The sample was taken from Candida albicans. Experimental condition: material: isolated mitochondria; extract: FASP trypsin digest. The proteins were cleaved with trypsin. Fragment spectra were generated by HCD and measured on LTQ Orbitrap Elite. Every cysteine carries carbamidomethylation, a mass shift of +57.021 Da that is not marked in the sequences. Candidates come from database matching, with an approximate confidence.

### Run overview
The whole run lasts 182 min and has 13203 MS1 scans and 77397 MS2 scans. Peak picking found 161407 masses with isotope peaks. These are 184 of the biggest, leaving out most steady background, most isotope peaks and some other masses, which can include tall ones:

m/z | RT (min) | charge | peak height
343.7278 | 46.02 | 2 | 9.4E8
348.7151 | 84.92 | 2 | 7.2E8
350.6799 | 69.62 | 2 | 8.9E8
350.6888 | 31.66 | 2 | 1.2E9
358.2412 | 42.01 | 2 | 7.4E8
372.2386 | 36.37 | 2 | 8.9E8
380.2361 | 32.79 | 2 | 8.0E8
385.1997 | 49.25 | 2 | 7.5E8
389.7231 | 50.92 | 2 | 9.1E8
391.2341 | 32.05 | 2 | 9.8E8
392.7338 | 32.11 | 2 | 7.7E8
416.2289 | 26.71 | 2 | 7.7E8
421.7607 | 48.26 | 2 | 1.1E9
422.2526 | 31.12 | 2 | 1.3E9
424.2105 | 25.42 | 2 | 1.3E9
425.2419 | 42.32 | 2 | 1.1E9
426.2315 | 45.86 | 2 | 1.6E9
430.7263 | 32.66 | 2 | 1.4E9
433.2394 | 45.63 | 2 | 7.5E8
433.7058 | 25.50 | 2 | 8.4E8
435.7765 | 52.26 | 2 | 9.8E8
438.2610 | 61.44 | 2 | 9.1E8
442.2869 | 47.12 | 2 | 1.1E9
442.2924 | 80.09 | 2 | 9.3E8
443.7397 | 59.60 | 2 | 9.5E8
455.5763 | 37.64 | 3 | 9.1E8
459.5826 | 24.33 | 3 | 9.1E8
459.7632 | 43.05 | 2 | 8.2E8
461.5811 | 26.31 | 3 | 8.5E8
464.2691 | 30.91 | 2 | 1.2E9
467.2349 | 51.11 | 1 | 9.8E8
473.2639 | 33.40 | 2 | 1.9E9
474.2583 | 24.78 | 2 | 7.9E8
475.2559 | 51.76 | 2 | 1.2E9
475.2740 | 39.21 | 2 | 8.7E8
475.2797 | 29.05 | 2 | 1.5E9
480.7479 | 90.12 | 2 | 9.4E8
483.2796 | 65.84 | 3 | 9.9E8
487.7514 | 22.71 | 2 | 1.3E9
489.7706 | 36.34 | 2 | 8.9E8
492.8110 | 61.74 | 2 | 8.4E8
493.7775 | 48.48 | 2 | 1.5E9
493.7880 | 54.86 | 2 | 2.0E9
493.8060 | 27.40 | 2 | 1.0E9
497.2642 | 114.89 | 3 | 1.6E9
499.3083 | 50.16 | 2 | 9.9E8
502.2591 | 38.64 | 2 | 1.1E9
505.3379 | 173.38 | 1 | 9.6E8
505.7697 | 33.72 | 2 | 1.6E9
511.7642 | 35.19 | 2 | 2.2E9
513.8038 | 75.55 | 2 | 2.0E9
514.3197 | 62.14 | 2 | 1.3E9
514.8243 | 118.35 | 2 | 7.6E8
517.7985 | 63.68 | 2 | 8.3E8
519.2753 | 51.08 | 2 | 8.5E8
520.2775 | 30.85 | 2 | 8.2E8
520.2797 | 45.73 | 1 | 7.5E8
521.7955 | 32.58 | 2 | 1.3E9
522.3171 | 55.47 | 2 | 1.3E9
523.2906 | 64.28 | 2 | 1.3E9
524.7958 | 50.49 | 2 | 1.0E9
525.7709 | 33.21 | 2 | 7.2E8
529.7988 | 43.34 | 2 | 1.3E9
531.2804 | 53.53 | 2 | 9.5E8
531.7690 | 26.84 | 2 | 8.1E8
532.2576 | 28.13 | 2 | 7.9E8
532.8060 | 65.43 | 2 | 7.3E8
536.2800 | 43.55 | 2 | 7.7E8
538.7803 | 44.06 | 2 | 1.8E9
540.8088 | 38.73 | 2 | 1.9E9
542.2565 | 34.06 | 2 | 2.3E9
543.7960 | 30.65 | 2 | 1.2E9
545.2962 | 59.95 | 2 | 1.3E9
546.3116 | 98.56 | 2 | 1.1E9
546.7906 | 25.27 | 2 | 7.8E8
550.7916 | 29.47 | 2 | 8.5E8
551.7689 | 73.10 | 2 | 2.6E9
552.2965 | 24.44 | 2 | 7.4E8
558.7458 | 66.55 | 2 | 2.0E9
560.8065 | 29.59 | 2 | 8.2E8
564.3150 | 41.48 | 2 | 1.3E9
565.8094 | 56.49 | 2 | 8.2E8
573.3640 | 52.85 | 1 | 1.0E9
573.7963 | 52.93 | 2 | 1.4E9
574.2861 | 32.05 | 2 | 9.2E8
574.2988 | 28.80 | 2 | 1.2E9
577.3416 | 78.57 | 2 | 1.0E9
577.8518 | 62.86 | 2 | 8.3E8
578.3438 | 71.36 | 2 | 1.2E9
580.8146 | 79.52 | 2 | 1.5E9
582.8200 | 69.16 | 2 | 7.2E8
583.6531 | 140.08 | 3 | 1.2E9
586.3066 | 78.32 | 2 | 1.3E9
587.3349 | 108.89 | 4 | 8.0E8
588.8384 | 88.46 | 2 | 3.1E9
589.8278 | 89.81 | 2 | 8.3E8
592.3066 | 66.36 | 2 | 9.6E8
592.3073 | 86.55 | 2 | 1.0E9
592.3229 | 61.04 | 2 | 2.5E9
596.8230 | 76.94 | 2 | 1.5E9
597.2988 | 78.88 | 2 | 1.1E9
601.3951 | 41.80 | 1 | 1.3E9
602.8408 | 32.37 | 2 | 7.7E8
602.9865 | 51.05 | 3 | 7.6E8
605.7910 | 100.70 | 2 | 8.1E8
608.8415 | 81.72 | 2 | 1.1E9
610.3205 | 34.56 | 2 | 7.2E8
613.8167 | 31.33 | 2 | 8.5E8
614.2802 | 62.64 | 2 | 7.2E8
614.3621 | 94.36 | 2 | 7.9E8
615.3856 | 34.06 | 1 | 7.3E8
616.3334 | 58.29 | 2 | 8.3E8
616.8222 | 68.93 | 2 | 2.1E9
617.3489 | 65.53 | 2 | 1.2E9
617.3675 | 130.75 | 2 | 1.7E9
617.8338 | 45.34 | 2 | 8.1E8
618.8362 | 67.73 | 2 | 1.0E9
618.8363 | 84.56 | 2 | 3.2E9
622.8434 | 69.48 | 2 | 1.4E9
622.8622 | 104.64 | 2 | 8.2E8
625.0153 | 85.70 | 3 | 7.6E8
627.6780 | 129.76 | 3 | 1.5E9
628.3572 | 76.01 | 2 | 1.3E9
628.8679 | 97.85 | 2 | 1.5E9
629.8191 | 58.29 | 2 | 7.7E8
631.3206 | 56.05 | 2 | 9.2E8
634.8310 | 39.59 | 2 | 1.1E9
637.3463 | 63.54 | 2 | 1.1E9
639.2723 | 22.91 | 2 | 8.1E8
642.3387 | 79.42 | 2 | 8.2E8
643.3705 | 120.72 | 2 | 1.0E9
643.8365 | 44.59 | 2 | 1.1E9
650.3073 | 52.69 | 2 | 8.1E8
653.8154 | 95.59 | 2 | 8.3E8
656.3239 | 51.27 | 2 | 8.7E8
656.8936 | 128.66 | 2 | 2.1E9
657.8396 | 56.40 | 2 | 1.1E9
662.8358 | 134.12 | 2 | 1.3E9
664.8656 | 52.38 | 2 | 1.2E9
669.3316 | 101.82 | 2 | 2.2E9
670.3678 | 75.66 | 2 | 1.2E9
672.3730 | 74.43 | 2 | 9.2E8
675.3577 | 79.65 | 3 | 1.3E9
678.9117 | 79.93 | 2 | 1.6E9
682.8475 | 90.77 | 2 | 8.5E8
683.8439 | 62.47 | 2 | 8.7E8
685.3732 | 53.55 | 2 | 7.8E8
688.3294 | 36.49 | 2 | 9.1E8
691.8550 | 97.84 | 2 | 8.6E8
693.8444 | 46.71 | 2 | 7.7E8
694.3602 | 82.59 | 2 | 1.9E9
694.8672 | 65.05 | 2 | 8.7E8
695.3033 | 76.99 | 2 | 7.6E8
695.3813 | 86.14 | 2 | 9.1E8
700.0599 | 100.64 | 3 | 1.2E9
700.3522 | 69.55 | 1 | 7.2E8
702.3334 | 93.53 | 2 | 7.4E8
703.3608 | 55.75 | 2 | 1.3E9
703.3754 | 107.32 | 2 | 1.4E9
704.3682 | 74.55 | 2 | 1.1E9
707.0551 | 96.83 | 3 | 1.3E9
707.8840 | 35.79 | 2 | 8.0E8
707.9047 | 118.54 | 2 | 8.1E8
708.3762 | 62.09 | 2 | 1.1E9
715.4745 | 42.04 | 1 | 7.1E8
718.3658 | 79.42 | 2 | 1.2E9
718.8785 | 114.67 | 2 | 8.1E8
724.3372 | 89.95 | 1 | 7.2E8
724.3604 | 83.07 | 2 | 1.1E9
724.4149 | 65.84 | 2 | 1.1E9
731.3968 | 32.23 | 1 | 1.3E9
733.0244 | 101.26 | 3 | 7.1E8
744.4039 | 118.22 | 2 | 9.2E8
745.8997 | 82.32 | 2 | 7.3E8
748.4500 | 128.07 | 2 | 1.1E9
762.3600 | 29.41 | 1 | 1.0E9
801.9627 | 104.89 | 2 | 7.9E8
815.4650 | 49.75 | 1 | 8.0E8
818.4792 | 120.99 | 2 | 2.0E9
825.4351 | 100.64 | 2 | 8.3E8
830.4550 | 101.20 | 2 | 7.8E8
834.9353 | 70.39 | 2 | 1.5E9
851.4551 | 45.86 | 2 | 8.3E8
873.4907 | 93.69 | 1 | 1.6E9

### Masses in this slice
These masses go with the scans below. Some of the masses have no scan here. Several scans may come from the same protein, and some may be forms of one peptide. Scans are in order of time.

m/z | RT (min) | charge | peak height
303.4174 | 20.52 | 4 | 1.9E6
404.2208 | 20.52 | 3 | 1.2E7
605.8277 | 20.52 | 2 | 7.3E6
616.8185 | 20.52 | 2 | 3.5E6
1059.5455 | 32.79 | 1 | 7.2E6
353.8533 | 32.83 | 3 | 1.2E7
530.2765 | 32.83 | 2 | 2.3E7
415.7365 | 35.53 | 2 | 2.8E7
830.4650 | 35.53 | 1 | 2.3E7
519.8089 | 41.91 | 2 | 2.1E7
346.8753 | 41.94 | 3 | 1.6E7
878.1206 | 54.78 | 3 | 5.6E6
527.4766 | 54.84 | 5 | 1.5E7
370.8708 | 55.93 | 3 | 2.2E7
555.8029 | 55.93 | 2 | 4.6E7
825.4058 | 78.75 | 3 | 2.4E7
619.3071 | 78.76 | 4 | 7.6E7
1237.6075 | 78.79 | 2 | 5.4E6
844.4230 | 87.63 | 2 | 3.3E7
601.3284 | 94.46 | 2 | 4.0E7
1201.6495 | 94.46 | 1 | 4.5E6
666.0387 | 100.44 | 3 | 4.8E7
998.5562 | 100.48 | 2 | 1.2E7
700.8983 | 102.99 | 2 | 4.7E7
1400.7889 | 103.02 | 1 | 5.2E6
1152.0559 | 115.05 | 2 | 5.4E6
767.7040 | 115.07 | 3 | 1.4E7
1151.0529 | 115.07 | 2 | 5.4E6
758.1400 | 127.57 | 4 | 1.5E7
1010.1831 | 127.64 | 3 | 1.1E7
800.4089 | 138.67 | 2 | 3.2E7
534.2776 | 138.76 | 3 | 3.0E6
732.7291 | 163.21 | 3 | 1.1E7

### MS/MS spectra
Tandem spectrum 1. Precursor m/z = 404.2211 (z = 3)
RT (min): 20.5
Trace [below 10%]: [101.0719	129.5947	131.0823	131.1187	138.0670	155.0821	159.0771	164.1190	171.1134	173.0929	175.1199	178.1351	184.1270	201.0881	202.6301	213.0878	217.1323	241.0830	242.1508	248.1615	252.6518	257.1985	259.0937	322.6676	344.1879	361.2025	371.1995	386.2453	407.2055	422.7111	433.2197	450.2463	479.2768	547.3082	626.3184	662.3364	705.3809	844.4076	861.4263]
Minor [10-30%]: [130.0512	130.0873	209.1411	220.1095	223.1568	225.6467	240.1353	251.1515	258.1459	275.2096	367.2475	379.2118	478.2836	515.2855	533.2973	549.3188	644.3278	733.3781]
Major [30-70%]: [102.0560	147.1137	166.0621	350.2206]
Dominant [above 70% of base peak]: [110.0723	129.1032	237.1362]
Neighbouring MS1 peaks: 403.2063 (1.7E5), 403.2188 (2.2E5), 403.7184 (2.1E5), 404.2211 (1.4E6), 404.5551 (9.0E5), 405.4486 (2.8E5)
Ranked matches:
#1 VHIQAEEEKK, 99%
Fragment matches:
101.07: immonium Q
102.06: immonium E
110.07: immonium H
129.10: y1-H2O+
129.59: y2-NH3++
130.09: y1-NH3+
147.11: y1+
173.09: internal-AE-CO
201.09: internal-AE
202.63: y3++
209.14: a2+
223.16: internal-HI-CO
237.14: b2+
241.08: internal-EE-H2O
242.15: internal-IQ
251.15: internal-HI
257.20: y2-H2O+
258.15: y4-H2O++
259.09: internal-EE
275.21: y2+
322.67: y5-H2O++
350.22: b3+
371.20: y9+++
379.21: internal-HIQ
386.25: y3-H2O+
422.71: y7-NH3++
450.25: internal-HIQA
478.28: b4+
515.29: y4-H2O+
533.30: y4+
549.32: b5+
644.33: y5-H2O+
662.34: y5+
733.38: y6+
844.41: y7-NH3+

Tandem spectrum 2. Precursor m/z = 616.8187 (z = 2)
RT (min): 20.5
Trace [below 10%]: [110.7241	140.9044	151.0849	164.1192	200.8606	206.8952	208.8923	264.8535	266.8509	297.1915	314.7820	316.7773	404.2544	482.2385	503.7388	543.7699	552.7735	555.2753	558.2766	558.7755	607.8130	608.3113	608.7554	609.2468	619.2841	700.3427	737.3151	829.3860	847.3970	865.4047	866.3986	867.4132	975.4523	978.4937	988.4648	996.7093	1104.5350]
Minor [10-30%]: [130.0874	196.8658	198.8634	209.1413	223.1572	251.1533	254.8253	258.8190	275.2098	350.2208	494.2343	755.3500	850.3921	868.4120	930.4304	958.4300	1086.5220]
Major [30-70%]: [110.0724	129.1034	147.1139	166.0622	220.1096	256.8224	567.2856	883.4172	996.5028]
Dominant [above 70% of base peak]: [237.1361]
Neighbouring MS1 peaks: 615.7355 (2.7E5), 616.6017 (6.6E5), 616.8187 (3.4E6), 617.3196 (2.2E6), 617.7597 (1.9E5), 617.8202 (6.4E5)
Relative to scan 1, the neutral mass is about 21.98 Da heavier. The peaks in common include that scan's b2+, b3+, y1+ and y2+. Moved by the same mass: scan 1's y4+ to 555.28.
Ranked matches:
#1 VHIQAEEEKK + a sodium ion in place of a proton (+21.982 Da) (site open), 90%
Fragment matches:
110.07: immonium H
129.10: y1-H2O+
130.09: y1-NH3+
147.11: y1+
209.14: a2+
223.16: internal-HI-CO
237.14: b2+
251.15: internal-HI
275.21: y2+
350.22: b3+
404.25: y3+
543.77: b9++
555.28: y4+
558.28: y9-H2O++
558.78: y9-NH3++
567.29: y9++
607.81: precursor-H2O++
608.31: precursor-NH3++
829.39: b7+
865.40: y7-H2O+
866.40: y7-NH3+
883.42: y7+
930.43: a8+
958.43: b8+
978.49: y8-H2O+
996.50: y8+
1086.52: b9+

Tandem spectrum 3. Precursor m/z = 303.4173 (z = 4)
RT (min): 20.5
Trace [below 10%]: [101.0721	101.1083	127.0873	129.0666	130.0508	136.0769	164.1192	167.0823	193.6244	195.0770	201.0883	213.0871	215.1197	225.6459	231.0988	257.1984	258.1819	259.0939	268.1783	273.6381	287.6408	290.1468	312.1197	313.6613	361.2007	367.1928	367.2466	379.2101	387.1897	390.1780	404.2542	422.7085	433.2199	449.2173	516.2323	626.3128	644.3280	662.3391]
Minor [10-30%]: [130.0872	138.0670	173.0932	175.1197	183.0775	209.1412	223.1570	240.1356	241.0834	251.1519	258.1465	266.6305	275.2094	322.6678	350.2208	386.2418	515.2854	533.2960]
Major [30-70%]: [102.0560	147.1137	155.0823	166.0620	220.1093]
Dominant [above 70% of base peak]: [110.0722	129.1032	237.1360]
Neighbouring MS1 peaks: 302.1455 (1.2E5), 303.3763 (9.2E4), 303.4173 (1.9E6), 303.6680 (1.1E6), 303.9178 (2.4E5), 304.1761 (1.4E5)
The same neutral mass as scan 1, at another charge and at about the same time. Shared peaks include that scan's b2+, b3+, y1+, y2+, y4+ and y5+.
Ranked matches:
#1 VHIQAEEEKK, 99%
Fragment matches:
101.07: immonium Q
101.11: immonium K
102.06: immonium E
110.07: immonium H
129.10: y1-H2O+
130.09: y1-NH3+
147.11: y1+
173.09: internal-AE-CO
183.08: internal-AE-H2O
193.62: y3-H2O++
201.09: internal-AE
209.14: a2+
223.16: internal-HI-CO
231.10: internal-EE-CO
237.14: b2+
241.08: internal-EE-H2O
251.15: internal-HI
257.20: y2-H2O+
258.15: y4-H2O++
258.18: y2-NH3+
259.09: internal-EE
275.21: y2+
322.67: y5-H2O++
350.22: b3+
367.19: y6++
379.21: internal-HIQ
386.24: y3-H2O+
387.19: internal-EEK
404.25: y3+
422.71: y7-NH3++
515.29: y4-H2O+
516.23: internal-EEEK
533.30: y4+
644.33: y5-H2O+
662.34: y5+

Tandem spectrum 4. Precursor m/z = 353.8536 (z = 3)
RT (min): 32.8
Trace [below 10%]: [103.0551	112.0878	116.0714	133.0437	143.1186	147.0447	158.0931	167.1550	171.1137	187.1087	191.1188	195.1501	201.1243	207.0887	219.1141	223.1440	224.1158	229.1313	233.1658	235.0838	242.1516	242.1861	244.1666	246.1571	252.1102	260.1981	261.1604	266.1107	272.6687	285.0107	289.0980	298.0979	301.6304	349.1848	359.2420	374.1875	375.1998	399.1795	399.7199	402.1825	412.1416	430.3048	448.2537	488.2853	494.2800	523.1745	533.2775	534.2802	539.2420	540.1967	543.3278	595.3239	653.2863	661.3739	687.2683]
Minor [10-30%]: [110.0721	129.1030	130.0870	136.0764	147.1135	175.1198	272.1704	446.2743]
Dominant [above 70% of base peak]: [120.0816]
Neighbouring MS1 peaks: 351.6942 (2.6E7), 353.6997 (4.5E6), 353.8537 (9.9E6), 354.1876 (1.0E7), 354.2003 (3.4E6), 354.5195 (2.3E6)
Ranked matches:
#1 FNHCAGILK, 99%
Fragment matches:
110.07: immonium H
120.08: immonium F
129.10: y1-H2O+
130.09: y1-NH3+
133.04: immonium C(cam)
143.12: internal-GI-CO
147.11: y1+
171.11: internal-GI
224.12: internal-NH-CO
242.15: internal-AGI
242.19: y2-H2O+
252.11: internal-NH
260.20: y2+
289.10: internal-CAG
298.10: internal-HC
399.18: b3+
399.72: y7++
402.18: internal-CAGI
412.14: internal-NHC
430.30: y4+
661.37: y6+
687.27: b6+

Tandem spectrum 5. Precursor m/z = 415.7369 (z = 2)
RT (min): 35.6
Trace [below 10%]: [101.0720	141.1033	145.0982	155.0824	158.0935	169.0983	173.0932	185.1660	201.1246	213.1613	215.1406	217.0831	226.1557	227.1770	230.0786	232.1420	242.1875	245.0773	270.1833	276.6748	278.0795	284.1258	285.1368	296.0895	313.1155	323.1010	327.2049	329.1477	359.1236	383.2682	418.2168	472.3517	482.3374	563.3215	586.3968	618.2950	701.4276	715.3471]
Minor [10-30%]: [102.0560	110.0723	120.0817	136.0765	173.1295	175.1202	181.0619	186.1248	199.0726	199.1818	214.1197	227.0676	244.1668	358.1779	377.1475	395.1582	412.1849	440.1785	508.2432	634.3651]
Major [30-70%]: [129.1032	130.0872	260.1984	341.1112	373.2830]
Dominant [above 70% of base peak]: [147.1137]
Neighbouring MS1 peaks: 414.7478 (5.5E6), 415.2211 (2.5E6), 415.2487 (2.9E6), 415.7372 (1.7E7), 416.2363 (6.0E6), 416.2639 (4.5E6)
Ranked matches:
#1 EDNVILK, 99%
Fragment matches:
102.06: a1+
129.10: y1-H2O+
130.09: y1-NH3+
147.11: y1+
185.17: internal-VI-CO
186.12: internal-NV-CO
199.18: internal-IL-CO
213.16: internal-VI
214.12: internal-NV
217.08: a2+
227.07: b2-H2O+
227.18: internal-IL
230.08: internal-DN
242.19: y2-H2O+
245.08: b2+
260.20: y2+
327.20: internal-NVI
329.15: internal-DNV
341.11: b3-H2O+
359.12: b3+
373.28: y3+
440.18: b4-H2O+
472.35: y4+
586.40: y5+
701.43: y6+

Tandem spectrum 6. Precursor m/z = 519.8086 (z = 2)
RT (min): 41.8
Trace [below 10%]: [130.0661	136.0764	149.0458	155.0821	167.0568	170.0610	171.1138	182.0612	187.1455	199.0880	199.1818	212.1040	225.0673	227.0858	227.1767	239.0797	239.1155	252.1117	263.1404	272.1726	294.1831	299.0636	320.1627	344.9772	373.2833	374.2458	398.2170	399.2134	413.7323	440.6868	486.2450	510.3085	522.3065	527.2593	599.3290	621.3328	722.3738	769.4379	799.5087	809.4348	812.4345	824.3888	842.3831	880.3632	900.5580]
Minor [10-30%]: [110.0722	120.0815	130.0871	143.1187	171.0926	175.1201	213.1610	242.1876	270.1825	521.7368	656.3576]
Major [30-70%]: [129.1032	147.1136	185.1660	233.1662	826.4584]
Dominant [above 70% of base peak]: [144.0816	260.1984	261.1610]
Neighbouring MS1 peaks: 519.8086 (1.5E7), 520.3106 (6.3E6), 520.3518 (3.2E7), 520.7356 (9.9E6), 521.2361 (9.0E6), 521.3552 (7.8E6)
Ranked matches:
#1 VIGIGLSHSR, 99%
Fragment matches:
110.07: immonium H
175.12: y1+
185.17: a2+
213.16: b2+
242.19: a3+
270.18: b3+
320.16: y6-NH3++
399.21: y3+
413.73: y8++
486.25: y4+
599.33: y5+
656.36: y6+
769.44: y7+
809.43: y8-NH3+
826.46: y8+

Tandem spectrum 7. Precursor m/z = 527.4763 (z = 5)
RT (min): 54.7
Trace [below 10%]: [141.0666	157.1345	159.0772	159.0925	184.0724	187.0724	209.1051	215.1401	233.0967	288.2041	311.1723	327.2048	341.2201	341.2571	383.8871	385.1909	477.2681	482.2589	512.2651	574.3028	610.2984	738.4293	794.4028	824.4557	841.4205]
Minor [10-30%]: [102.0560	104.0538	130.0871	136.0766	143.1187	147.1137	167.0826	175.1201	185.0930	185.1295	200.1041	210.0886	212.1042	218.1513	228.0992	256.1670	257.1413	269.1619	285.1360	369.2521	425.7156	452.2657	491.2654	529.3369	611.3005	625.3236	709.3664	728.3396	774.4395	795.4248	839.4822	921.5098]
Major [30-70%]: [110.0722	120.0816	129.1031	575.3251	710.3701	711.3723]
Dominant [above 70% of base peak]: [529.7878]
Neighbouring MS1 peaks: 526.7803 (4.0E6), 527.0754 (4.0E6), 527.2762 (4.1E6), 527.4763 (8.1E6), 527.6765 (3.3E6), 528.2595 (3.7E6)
Ranked matches:
#1 HAKPFEGTLPSMGEPNVTGTKPAHK selected as M+2, 90%
Fragment matches:
102.06: immonium E
104.05: immonium M
110.07: immonium H
120.08: immonium F
129.10: y1-H2O+
130.09: y1-NH3+
147.11: y1+
209.11: b2+
311.17: internal-PNV
327.20: internal-TKP
383.89: y11+++
425.72: b8-H2O++
452.27: y4+
482.26: b9-H2O++
491.27: b9++
574.30: b11-H2O++
575.33: y11++
710.37: b6+
711.37: b6+ M+1
738.43: y7+
839.48: y8+

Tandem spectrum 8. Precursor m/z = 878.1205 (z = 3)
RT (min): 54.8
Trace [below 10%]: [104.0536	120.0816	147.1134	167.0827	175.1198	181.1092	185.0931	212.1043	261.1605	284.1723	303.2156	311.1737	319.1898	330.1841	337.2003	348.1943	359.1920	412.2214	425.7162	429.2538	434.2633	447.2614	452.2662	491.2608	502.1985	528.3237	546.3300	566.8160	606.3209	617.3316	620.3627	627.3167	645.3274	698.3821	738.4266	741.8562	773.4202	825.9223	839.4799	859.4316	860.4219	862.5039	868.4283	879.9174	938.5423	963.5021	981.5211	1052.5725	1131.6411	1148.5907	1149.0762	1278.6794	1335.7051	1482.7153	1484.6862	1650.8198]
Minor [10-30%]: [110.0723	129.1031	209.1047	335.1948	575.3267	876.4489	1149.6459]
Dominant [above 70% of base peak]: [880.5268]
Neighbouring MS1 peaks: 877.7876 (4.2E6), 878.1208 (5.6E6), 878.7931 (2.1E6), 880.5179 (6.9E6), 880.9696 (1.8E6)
Ranked matches:
#1 HAKPFEGTLPSMGEPNVTGTKPAHK selected as M+1, 99%
Fragment matches:
104.05: immonium M
110.07: immonium H
120.08: immonium F
129.10: y1-H2O+
147.11: y1+
181.11: a2+
209.10: b2+
284.17: y2+
311.17: internal-PNV
319.19: b3-H2O+
337.20: b3+
359.19: internal-VTGT
412.22: internal-PNVT
425.72: b8-H2O++
452.27: y4+
491.26: b9++
502.20: internal-PSMGE
566.82: y11-NH3++
575.33: y11++
645.33: internal-PFEGTL
738.43: y7+
741.86: b14++
825.92: y16++
839.48: y8+
868.43: b8+
938.54: y9+
963.50: b9-H2O+
981.52: b9+
1052.57: y10+
1131.64: y11-H2O+
1148.59: b11-NH3+
1149.65: y11+
1278.68: y12+
1335.71: y13+
1482.72: b14+
1650.82: y16+

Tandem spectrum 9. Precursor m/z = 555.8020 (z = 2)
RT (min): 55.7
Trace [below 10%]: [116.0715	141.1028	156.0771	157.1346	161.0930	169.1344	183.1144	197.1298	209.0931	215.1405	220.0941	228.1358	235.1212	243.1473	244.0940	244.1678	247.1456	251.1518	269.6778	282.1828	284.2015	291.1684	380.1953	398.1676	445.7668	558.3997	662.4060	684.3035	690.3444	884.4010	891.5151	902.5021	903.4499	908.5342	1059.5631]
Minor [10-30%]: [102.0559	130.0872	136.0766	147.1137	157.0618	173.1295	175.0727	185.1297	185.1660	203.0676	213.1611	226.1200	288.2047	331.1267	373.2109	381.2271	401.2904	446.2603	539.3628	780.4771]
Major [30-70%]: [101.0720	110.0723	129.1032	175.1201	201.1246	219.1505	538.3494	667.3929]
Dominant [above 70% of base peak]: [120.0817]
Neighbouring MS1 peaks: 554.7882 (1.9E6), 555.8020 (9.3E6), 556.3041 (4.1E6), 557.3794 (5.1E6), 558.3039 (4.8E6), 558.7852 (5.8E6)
Ranked matches:
#1 SDQLEHILR, 99%
Fragment matches:
101.07: immonium Q
102.06: immonium E
110.07: immonium H
175.07: a2+
175.12: y1+
203.07: b2+
269.68: y4++
288.20: y2+
331.13: b3+
380.20: internal-LEH
401.29: y3+
445.77: y7-H2O++
446.26: y7-NH3++
538.35: y4+
667.39: y5+
780.48: y6+
891.52: y7-NH3+
908.53: y7+

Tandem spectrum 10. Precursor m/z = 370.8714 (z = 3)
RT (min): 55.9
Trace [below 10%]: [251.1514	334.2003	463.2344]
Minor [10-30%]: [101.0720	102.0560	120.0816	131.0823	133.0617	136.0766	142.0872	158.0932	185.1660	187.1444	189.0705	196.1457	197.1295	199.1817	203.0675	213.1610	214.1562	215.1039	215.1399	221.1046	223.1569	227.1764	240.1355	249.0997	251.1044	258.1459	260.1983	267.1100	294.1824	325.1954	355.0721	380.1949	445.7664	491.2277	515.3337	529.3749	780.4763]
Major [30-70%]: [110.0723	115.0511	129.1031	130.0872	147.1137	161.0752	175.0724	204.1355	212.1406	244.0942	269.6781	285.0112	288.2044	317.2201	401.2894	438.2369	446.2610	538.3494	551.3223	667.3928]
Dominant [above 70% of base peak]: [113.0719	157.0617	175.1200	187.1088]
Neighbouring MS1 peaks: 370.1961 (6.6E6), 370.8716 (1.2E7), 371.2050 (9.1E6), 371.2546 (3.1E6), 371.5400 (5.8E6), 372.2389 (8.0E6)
The same neutral mass as scan 9, at another charge and at about the same time. Recurring here: scan 9's b2+, y1+, y2+, y3+, y4+, y4++, y5+ and y6+.
Ranked matches:
#1 SDQLEHILR, 99%
Fragment matches:
101.07: immonium Q
102.06: immonium E
110.07: immonium H
158.09: y1-NH3+
175.07: a2+
175.12: y1+
203.07: b2+
269.68: y4++
288.20: y2+
325.20: y5-H2O++
334.20: y5++
380.19: internal-LEH
401.29: y3+
445.77: y7-H2O++
446.26: y7-NH3++
538.35: y4+
667.39: y5+
780.48: y6+

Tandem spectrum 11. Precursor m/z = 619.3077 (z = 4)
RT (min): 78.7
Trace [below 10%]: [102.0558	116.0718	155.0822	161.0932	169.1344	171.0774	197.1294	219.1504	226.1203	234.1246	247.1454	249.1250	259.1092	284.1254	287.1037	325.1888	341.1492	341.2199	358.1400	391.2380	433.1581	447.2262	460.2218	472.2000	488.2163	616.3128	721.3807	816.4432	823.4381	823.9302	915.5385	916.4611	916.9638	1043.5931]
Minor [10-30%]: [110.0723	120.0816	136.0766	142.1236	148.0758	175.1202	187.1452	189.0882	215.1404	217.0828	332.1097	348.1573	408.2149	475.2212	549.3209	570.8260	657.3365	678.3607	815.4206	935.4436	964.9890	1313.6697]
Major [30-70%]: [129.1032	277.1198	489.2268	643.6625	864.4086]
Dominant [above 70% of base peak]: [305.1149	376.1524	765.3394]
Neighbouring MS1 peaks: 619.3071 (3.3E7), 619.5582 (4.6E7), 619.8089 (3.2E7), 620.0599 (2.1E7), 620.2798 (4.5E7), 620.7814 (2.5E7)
Ranked matches:
#1 ITSEDPGEGFKPSGGSLHELNFR, 90%
Fragment matches:
102.06: immonium E
110.07: immonium H
120.08: immonium F
175.12: y1+
187.15: a2+
197.13: b2-H2O+
215.14: b2+
284.13: internal-PGE
332.11: internal-SED
341.15: internal-PGEG
408.21: y6++
433.16: internal-TSED
488.22: internal-PGEGF
549.32: y4+
616.31: internal-PGEGFK
643.66: y18+++
657.34: y12++
678.36: y5+
721.38: y13++
765.34: b16-NH3++
815.42: y6+
823.44: y15++
916.46: y17++
916.96: y17++ M+1
964.99: y18++
1313.67: y12+

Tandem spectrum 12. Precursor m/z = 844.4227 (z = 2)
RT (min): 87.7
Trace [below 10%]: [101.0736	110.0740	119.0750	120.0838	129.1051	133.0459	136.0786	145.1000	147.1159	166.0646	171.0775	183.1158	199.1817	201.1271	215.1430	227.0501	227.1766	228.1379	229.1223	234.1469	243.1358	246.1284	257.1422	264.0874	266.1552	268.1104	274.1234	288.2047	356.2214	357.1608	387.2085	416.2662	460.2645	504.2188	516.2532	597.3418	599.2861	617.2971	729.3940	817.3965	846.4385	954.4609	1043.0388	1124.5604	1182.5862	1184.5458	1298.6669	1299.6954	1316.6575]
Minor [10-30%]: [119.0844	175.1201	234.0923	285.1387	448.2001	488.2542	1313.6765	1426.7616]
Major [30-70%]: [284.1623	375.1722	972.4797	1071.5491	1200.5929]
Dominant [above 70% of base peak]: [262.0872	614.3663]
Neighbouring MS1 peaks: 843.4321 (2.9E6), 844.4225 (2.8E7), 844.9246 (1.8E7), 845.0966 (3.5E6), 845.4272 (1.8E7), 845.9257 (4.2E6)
Ranked matches:
#1 TCLLEVENDPTQLR, 99%
Fragment matches:
175.12: y1+
199.18: internal-LL-CO
227.18: internal-LL
234.09: a2+
243.14: internal-LE
246.13: internal-CL-CO
262.09: b2+
274.12: internal-CL
288.20: y2+
356.22: internal-LLE
357.16: b3-H2O+
375.17: b3+
387.21: internal-CLL
416.27: y3+
460.26: a4+
488.25: b4+
516.25: internal-CLLE
597.34: y5-NH3+
599.29: b5-H2O+
614.37: y5+
617.30: b5+
729.39: y6+
954.46: y8-H2O+
972.48: y8+
1071.55: y9+
1182.59: y10-H2O+
1200.59: y10+
1313.68: y11+
1426.76: y12+

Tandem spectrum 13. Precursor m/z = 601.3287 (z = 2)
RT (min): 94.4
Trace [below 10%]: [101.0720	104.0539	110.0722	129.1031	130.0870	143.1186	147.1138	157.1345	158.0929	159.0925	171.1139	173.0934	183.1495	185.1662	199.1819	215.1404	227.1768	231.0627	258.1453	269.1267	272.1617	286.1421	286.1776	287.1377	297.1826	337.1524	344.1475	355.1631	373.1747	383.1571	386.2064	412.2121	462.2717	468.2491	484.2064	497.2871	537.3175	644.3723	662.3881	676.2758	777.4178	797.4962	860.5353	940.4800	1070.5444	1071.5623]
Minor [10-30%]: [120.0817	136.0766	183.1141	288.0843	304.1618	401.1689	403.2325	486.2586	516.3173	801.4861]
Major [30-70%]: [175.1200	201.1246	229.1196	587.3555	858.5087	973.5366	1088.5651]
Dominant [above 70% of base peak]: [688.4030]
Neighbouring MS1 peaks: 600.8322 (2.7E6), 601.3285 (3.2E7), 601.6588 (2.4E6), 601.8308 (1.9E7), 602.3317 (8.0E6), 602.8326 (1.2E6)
Ranked matches:
#1 LDDGLTALVER, 99%
Fragment matches:
143.12: internal-GL-CO
158.09: y1-NH3+
171.11: internal-GL
173.09: internal-TA
175.12: y1+
201.12: a2+
215.14: internal-LT
229.12: b2+
231.06: internal-DD
272.16: internal-GLT
286.14: internal-DGL
286.18: internal-LTA
287.14: y2-NH3+
288.08: internal-DDG
304.16: y2+
344.15: b3+
373.17: a4+
383.16: b4-H2O+
386.21: y3-NH3+
401.17: b4+
403.23: y3+
516.32: y4+
587.36: y5+
688.40: y6+
801.49: y7+
858.51: y8+
973.54: y9+
1070.54: y10-H2O+
1088.57: y10+
Likely also present: HALQTTPLYDSLLSSR (3+), giving y4+ 462.27, y6+ 662.39, y7+ 777.42, y8+ 940.48

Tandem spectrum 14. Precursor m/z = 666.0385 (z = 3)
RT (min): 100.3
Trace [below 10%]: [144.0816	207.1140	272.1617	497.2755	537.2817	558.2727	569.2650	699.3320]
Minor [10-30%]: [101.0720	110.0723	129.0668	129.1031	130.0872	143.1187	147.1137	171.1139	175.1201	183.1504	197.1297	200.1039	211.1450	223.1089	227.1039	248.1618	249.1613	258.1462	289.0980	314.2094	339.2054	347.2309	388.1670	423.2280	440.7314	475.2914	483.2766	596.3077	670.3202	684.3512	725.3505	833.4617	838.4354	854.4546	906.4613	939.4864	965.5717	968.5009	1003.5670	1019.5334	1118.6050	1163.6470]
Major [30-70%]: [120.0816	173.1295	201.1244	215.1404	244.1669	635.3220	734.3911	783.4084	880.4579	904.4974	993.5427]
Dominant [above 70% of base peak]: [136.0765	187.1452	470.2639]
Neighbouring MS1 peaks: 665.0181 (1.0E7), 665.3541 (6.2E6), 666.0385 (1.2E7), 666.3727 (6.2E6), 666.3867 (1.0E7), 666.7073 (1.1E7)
Ranked matches:
#1 LTAERPDPIVAVVCGAVTK, 99%
Fragment matches:
129.10: y1-H2O+
130.09: y1-NH3+
147.11: y1+
187.15: a2+
197.13: b2-H2O+
201.12: y4-NH3++
215.14: b2+
248.16: y2+
272.16: internal-AVT
289.10: internal-CGA
347.23: y3+
388.17: internal-VCGA
423.23: internal-PDPI
440.73: b8++
475.29: y5+
497.28: b9++
635.32: y6+
734.39: y7+
783.41: b7+
833.46: y8+
880.46: b8+
904.50: y9+
993.54: b9+
1003.57: y10+
1163.65: b11+
Likely also present: GAAYNAVFNTFR (2+), giving b2+ 129.07, y1+ 175.12, b3+ 200.10, y4+ 537.28, y5+ 684.35, y7+ 854.45, y8+ 968.50

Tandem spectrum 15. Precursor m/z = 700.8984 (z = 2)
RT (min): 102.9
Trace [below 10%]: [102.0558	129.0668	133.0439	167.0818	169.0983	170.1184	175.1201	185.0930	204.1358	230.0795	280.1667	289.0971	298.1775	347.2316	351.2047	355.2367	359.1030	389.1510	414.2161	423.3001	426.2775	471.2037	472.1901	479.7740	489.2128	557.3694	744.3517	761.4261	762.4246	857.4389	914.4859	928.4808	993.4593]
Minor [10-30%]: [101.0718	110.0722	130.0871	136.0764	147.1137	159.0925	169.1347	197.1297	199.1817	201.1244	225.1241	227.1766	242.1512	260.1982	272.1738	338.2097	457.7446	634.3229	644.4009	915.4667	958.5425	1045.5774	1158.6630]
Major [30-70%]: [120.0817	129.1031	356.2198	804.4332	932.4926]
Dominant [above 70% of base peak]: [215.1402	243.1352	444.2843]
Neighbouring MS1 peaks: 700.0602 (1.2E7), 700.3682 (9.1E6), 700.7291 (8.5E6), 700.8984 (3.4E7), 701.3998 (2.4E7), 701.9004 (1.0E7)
Ranked matches:
#1 EILIQCSLPSIK, 99%
Fragment matches:
101.07: immonium Q
102.06: a1+
129.10: y1-H2O+
130.09: y1-NH3+
133.04: immonium C(cam)
147.11: y1+
167.08: internal-PS-H2O
185.09: internal-PS
199.18: internal-IL-CO
201.12: internal-SL
215.14: a2+
225.12: b2-H2O+
227.18: internal-IL
242.15: internal-IQ
243.14: b2+
260.20: y2+
280.17: internal-SLP-H2O
289.10: internal-QC
298.18: internal-SLP
338.21: b3-H2O+
347.23: y3+
355.24: internal-LIQ
356.22: b3+
426.28: y4-H2O+
444.28: y4+
457.74: y8-H2O++
489.21: internal-IQCS
557.37: y5+
644.40: y6+
804.43: y7+
914.49: y8-H2O+
915.47: y8-NH3+
932.49: y8+
1045.58: y9+
1158.66: y10+

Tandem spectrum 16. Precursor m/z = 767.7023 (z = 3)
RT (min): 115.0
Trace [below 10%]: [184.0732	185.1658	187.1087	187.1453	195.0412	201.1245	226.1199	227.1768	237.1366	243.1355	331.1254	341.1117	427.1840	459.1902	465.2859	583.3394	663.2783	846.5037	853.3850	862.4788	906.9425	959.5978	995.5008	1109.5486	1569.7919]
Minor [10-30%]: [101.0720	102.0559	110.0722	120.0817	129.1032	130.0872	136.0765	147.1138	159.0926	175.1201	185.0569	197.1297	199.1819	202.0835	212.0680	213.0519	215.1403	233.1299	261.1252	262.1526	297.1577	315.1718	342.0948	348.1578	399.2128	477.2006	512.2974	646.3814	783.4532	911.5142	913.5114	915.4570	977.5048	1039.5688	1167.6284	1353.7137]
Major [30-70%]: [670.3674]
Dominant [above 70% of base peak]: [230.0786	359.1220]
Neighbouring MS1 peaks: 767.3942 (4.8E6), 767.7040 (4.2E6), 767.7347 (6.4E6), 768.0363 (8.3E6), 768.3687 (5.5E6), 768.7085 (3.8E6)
Ranked matches:
#1 DNELPYSEWQQQISALHSR, 99%
Fragment matches:
101.07: immonium Q
102.06: immonium E
110.07: immonium H
136.08: immonium Y
159.09: immonium W
175.12: y1+
201.12: internal-IS
202.08: a2+
212.07: b2-H2O+
213.05: b2-NH3+
215.14: internal-EL-CO
230.08: b2+
233.13: internal-PY-CO
243.14: internal-EL
261.13: internal-PY
262.15: y2+
331.13: a3+
341.11: b3-H2O+
342.09: b3-NH3+
348.16: internal-PYS
359.12: b3+
399.21: y3+
477.20: internal-PYSE
512.30: y4+
583.34: y5+
663.28: internal-PYSEW
670.37: y6+
783.45: y7+
906.94: y15-NH3++
911.51: y8+
915.46: y15++
1039.57: y9+
1167.63: y10+
1353.71: y11+
1569.79: y13+

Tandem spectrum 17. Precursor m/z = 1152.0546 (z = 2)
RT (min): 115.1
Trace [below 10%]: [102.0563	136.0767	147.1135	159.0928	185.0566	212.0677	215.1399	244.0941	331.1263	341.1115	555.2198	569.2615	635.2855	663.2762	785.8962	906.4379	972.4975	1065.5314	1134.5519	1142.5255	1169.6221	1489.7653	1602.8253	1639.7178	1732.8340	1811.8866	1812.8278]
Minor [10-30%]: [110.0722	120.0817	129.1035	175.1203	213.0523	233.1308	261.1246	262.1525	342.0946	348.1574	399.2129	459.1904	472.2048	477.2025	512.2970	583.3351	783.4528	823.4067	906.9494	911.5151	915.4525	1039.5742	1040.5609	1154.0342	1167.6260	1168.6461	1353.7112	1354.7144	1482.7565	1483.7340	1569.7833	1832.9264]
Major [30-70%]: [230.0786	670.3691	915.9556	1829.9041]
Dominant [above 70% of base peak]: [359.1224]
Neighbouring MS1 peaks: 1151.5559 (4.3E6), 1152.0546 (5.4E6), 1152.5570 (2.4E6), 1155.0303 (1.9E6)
Ranked matches:
#1 DNELPYSEWQQQISALHSR selected as M+2, 99%
Fragment matches:
102.06: immonium E
110.07: immonium H
136.08: immonium Y
159.09: immonium W
175.12: y1+
212.07: b2-H2O+
213.05: b2-NH3+
230.08: b2+
233.13: internal-PY-CO
244.09: internal-NE
261.12: internal-PY
262.15: y2+
331.13: a3+
341.11: b3-H2O+
342.09: b3-NH3+
348.16: internal-PYS
359.12: b3+
399.21: y3+
472.20: b4+
477.20: internal-PYSE
512.30: y4+
569.26: b5+
583.34: y5+
670.37: y6+
783.45: y7+
906.95: y15-NH3++
911.52: y8+
915.45: y15++
915.96: y15++ M+1
1039.57: y9+
1167.63: y10+
1353.71: y11+
1354.71: y11+ M+1
1482.76: y12+
1569.78: y13+
1811.89: y15-H2O+
1829.90: y15+

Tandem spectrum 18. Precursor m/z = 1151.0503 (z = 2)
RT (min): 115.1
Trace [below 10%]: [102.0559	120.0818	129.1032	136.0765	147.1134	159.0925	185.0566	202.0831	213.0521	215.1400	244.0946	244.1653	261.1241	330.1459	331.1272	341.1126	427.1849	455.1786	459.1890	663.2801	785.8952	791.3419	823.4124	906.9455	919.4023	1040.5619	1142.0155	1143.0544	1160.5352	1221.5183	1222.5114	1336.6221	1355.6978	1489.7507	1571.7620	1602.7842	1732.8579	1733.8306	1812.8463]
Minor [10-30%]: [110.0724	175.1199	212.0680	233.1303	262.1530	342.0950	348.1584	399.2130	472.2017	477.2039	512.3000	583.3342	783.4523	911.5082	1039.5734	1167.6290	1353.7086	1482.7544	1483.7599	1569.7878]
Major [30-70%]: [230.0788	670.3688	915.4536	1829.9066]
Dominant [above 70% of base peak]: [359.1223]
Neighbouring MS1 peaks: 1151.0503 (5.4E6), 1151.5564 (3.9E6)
Same neutral mass as scan 16, at another charge and at about the same time. Recurring here: scan 16's y6+, y7+, y8+, y9+, y10+, y11+, y13+ and y15++.
Ranked matches:
#1 DNELPYSEWQQQISALHSR, 99%
Fragment matches:
102.06: immonium E
110.07: immonium H
136.08: immonium Y
159.09: immonium W
175.12: y1+
202.08: a2+
212.07: b2-H2O+
213.05: b2-NH3+
230.08: b2+
233.13: internal-PY-CO
244.09: internal-NE
261.12: internal-PY
262.15: y2+
330.15: internal-PYS-H2O
331.13: a3+
341.11: b3-H2O+
342.10: b3-NH3+
348.16: internal-PYS
359.12: b3+
399.21: y3+
455.18: b4-NH3+
472.20: b4+
477.20: internal-PYSE
512.30: y4+
583.33: y5+
663.28: internal-PYSEW
670.37: y6+
783.45: y7+
791.34: internal-PYSEWQ
906.95: y15-NH3++
911.51: y8+
915.45: y15++
1039.57: y9+
1167.63: y10+
1353.71: y11+
1482.75: y12+
1483.76: y12+ M+1
1569.79: y13+
1732.86: y14+
1829.91: y15+

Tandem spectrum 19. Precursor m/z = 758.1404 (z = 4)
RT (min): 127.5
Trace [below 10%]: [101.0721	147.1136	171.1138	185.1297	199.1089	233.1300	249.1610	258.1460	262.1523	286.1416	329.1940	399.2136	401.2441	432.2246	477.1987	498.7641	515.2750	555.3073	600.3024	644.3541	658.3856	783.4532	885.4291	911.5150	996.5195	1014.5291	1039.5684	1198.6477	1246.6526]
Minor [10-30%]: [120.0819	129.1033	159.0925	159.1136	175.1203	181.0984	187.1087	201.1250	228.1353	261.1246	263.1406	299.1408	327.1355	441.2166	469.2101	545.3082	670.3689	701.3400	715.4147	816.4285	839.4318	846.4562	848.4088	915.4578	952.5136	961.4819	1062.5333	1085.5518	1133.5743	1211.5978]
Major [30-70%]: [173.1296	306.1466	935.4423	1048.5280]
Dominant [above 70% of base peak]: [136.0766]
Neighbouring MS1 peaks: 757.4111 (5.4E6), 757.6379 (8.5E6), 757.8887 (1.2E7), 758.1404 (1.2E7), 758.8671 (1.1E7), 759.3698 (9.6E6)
Ranked matches:
#1 SLGEVLKDNELPYSEWQQQISALHSR selected as M+2, 90%
Fragment matches:
101.07: immonium Q
136.08: immonium Y
159.09: immonium W
173.13: a2+
175.12: y1+
201.13: b2+
258.15: b3+
262.15: y2+
286.14: internal-GEV
399.21: y3+
477.20: internal-PYSE
670.37: y6+
783.45: y7+
911.52: y8+
915.46: y15++
1039.57: y9+
1085.55: b10+
1198.65: b11+

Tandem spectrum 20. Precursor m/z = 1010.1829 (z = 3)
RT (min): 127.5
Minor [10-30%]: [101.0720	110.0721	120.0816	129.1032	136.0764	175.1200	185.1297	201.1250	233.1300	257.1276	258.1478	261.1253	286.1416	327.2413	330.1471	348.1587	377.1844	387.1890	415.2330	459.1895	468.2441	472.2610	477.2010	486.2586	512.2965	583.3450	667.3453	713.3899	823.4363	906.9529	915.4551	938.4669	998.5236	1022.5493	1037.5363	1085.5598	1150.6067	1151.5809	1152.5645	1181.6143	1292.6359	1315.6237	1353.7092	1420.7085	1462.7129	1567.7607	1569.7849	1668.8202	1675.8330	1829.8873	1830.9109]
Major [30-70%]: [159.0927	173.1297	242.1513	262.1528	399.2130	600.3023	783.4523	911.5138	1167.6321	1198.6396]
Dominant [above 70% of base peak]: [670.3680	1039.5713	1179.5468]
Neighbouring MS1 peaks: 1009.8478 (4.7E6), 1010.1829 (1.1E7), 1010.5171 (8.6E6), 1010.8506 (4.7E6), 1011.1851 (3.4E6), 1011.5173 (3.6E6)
Ranked matches:
#1 SLGEVLKDNELPYSEWQQQISALHSR selected as M+1, 99%
Fragment matches:
101.07: immonium Q
110.07: immonium H
136.08: immonium Y
159.09: immonium W
173.13: a2+
175.12: y1+
185.13: internal-AL
201.13: b2+
233.13: internal-PY-CO
242.15: internal-QI
257.13: internal-QQ
258.15: b3+
261.13: internal-PY
262.15: y2+
286.14: internal-GEV
330.15: internal-PYS-H2O
348.16: internal-PYS
387.19: b4+
399.21: y3+
468.24: b5-H2O+
477.20: internal-PYSE
486.26: b5+
512.30: y4+
670.37: y6+
783.45: y7+
911.51: y8+
915.46: y15++
1022.55: y9-NH3+
1039.57: y9+
1085.56: b10+
1150.61: y10-NH3+
1167.63: y10+
1181.61: b11-NH3+
1198.64: b11+
1353.71: y11+
1569.78: y13+

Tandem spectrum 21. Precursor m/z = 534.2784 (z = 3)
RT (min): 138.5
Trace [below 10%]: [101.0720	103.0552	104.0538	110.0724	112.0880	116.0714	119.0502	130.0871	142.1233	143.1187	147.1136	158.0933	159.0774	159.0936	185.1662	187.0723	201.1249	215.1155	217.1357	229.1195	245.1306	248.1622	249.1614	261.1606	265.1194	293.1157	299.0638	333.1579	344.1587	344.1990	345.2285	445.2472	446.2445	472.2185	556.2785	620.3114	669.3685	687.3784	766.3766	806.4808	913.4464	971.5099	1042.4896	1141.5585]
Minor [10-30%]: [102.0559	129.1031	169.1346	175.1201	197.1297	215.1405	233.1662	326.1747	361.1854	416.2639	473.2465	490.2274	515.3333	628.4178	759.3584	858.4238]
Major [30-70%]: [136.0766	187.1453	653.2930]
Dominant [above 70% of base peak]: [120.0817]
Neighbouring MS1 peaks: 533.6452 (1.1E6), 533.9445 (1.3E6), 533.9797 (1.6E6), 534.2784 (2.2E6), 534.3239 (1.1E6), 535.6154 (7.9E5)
Ranked matches:
#1 TIFPVEFIYEGER selected as M+1, 99%
Fragment matches:
102.06: immonium E
112.09: immonium R-NH3
120.08: immonium F
136.08: immonium Y
158.09: y1-NH3+
159.08: internal-EG-CO
175.12: y1+
187.07: internal-EG
187.15: a2+
197.13: b2-H2O+
201.12: internal-VE-CO
215.14: b2+
217.14: internal-FP-CO
229.12: internal-VE
233.17: internal-IF-CO
245.13: internal-FP
261.16: internal-IF
265.12: internal-YE-CO
293.12: internal-YE
326.17: internal-PVE
344.16: y3-NH3+
344.20: b3-H2O+
361.19: y3+
472.22: y4-H2O+
490.23: y4+
653.29: y5+
669.37: b6-H2O+
687.38: b6+
766.38: y6+
913.45: y7+
1042.49: y8+
1141.56: y9+

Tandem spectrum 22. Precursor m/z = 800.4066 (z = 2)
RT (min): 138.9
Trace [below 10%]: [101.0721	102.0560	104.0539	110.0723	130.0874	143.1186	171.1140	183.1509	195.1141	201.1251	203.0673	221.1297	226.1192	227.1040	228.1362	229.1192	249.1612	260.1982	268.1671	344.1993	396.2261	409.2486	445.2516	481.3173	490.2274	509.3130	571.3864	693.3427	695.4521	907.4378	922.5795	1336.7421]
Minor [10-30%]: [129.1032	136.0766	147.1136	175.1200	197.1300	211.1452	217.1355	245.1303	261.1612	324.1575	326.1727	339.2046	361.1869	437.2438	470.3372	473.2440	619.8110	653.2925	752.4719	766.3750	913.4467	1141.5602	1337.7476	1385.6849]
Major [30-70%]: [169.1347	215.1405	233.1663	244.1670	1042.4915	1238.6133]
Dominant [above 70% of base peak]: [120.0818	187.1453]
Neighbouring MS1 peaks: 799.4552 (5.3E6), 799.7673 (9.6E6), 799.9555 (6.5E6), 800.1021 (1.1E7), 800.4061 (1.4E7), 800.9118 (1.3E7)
Ranked matches:
#1 TIFPVEFIYEGER, 90%
Fragment matches:
102.06: immonium E
120.08: immonium F
136.08: immonium Y
175.12: y1+
187.15: a2+
197.13: b2-H2O+
201.13: internal-VE-CO
215.14: b2+
217.14: internal-FP-CO
229.12: internal-VE
233.17: internal-IF-CO
245.13: internal-FP
261.16: internal-IF
326.17: internal-PVE
344.20: b3-H2O+
361.19: y3+
473.24: internal-FPVE
490.23: y4+
619.81: y10++
653.29: y5+
693.34: y11++
766.38: y6+
913.45: y7+
1042.49: y8+
1141.56: y9+
1238.61: y10+
1385.68: y11+

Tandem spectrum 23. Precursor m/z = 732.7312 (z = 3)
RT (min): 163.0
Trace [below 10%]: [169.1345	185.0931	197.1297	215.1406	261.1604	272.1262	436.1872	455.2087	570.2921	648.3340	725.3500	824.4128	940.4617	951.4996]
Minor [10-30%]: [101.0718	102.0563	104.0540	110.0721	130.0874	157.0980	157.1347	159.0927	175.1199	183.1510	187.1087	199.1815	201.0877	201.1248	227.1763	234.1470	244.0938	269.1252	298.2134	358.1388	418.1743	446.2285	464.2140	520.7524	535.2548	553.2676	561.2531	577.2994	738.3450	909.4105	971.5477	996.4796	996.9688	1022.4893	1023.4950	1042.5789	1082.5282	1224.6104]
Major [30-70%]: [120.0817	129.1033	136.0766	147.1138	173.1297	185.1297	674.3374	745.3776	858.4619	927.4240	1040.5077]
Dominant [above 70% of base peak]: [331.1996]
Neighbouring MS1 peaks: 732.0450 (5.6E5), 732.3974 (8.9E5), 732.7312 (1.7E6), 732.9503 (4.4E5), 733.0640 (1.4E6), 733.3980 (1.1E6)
Ranked matches:
#1 QPGSTVNAGDILAILALDDPSK selected as M+1, 99%
Fragment matches:
101.07: a1+
129.10: y1-H2O+
130.09: y1-NH3+
147.11: y1+
157.10: y3-H2O++
157.13: internal-LA-CO
173.13: internal-TV-CO
185.09: internal-PS
185.13: internal-LA
199.18: internal-IL-CO
201.12: internal-TV
227.18: internal-IL
234.15: y2+
244.09: internal-AGD
272.13: y5-H2O++
298.21: internal-ILA
331.20: y3+
358.14: internal-NAGD
446.23: y4+
553.27: b6-NH3+
561.25: y5+
570.29: b6+
674.34: y6+
738.35: b8-NH3+
745.38: y7+
858.46: y8+
909.41: b10-H2O+
927.42: b10+
971.55: y9+
1022.49: b11-H2O+
1023.50: b11-H2O+ M+1
1040.51: b11+
1042.58: y10+

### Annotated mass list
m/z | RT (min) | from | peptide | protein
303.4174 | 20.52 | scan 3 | VHIQAEEEKK | ACC1
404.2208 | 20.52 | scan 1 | VHIQAEEEKK | ACC1
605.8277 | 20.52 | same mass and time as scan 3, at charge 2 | VHIQAEEEKK | ACC1
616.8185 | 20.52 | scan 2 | VHIQAEEEKK with a sodium ion in place of a proton (+21.982 Da); the site is not settled | ACC1
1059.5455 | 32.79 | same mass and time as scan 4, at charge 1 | FNHCAGILK | ACC1
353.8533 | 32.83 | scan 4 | FNHCAGILK | ACC1
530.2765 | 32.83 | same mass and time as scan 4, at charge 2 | FNHCAGILK | ACC1
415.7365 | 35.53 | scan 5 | EDNVILK | ACC1
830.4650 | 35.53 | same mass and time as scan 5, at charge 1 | EDNVILK | ACC1
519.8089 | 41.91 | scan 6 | VIGIGLSHSR | ACC1
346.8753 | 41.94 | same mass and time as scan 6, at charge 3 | VIGIGLSHSR | ACC1
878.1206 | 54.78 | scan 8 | HAKPFEGTLPSMGEPNVTGTKPAHK selected as M+1 | ACC1
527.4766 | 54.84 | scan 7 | HAKPFEGTLPSMGEPNVTGTKPAHK selected as M+2 | ACC1
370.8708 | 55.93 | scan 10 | SDQLEHILR | ACC1
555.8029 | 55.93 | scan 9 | SDQLEHILR | ACC1
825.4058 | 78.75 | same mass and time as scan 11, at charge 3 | ITSEDPGEGFKPSGGSLHELNFR | ACC1
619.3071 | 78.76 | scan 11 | ITSEDPGEGFKPSGGSLHELNFR | ACC1
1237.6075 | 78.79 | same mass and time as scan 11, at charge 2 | ITSEDPGEGFKPSGGSLHELNFR | ACC1
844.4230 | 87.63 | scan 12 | TCLLEVENDPTQLR | ACC1
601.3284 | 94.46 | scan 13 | LDDGLTALVER | ACC1
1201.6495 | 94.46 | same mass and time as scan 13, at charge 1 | LDDGLTALVER | ACC1
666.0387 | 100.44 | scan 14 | LTAERPDPIVAVVCGAVTK | ACC1
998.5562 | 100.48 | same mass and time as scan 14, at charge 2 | LTAERPDPIVAVVCGAVTK | ACC1
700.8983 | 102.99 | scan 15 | EILIQCSLPSIK | ACC1
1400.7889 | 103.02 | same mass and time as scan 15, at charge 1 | EILIQCSLPSIK | ACC1
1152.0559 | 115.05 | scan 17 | DNELPYSEWQQQISALHSR selected as M+2 | ACC1
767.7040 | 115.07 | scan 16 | DNELPYSEWQQQISALHSR | ACC1
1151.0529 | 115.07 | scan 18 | DNELPYSEWQQQISALHSR | ACC1
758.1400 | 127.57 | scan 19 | SLGEVLKDNELPYSEWQQQISALHSR selected as M+2 | ACC1
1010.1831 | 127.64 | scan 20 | SLGEVLKDNELPYSEWQQQISALHSR selected as M+1 | ACC1
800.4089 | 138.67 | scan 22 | TIFPVEFIYEGER | ACC1
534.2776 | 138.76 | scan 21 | TIFPVEFIYEGER selected as M+1 | ACC1
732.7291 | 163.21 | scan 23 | QPGSTVNAGDILAILALDDPSK selected as M+1 | ACC1

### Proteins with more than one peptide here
- Scans 1, 2, 3, 4, 5, 6, 7, 8, 9, 10, 11, 12, 13, 14, 15, 16, 17, 18, 19, 20, 21, 22 and 23: 15 peptides of Acetyl-CoA carboxylase (ACC1, A0A1D8PRR7). These scans cover residues 499-521, 610-638, 657-669, 731-744, 793-814, 817-850, 868-893, 898-908, 984-990, 1002-1011, 1064-1075 and 1078-1086 of its 2271 residues.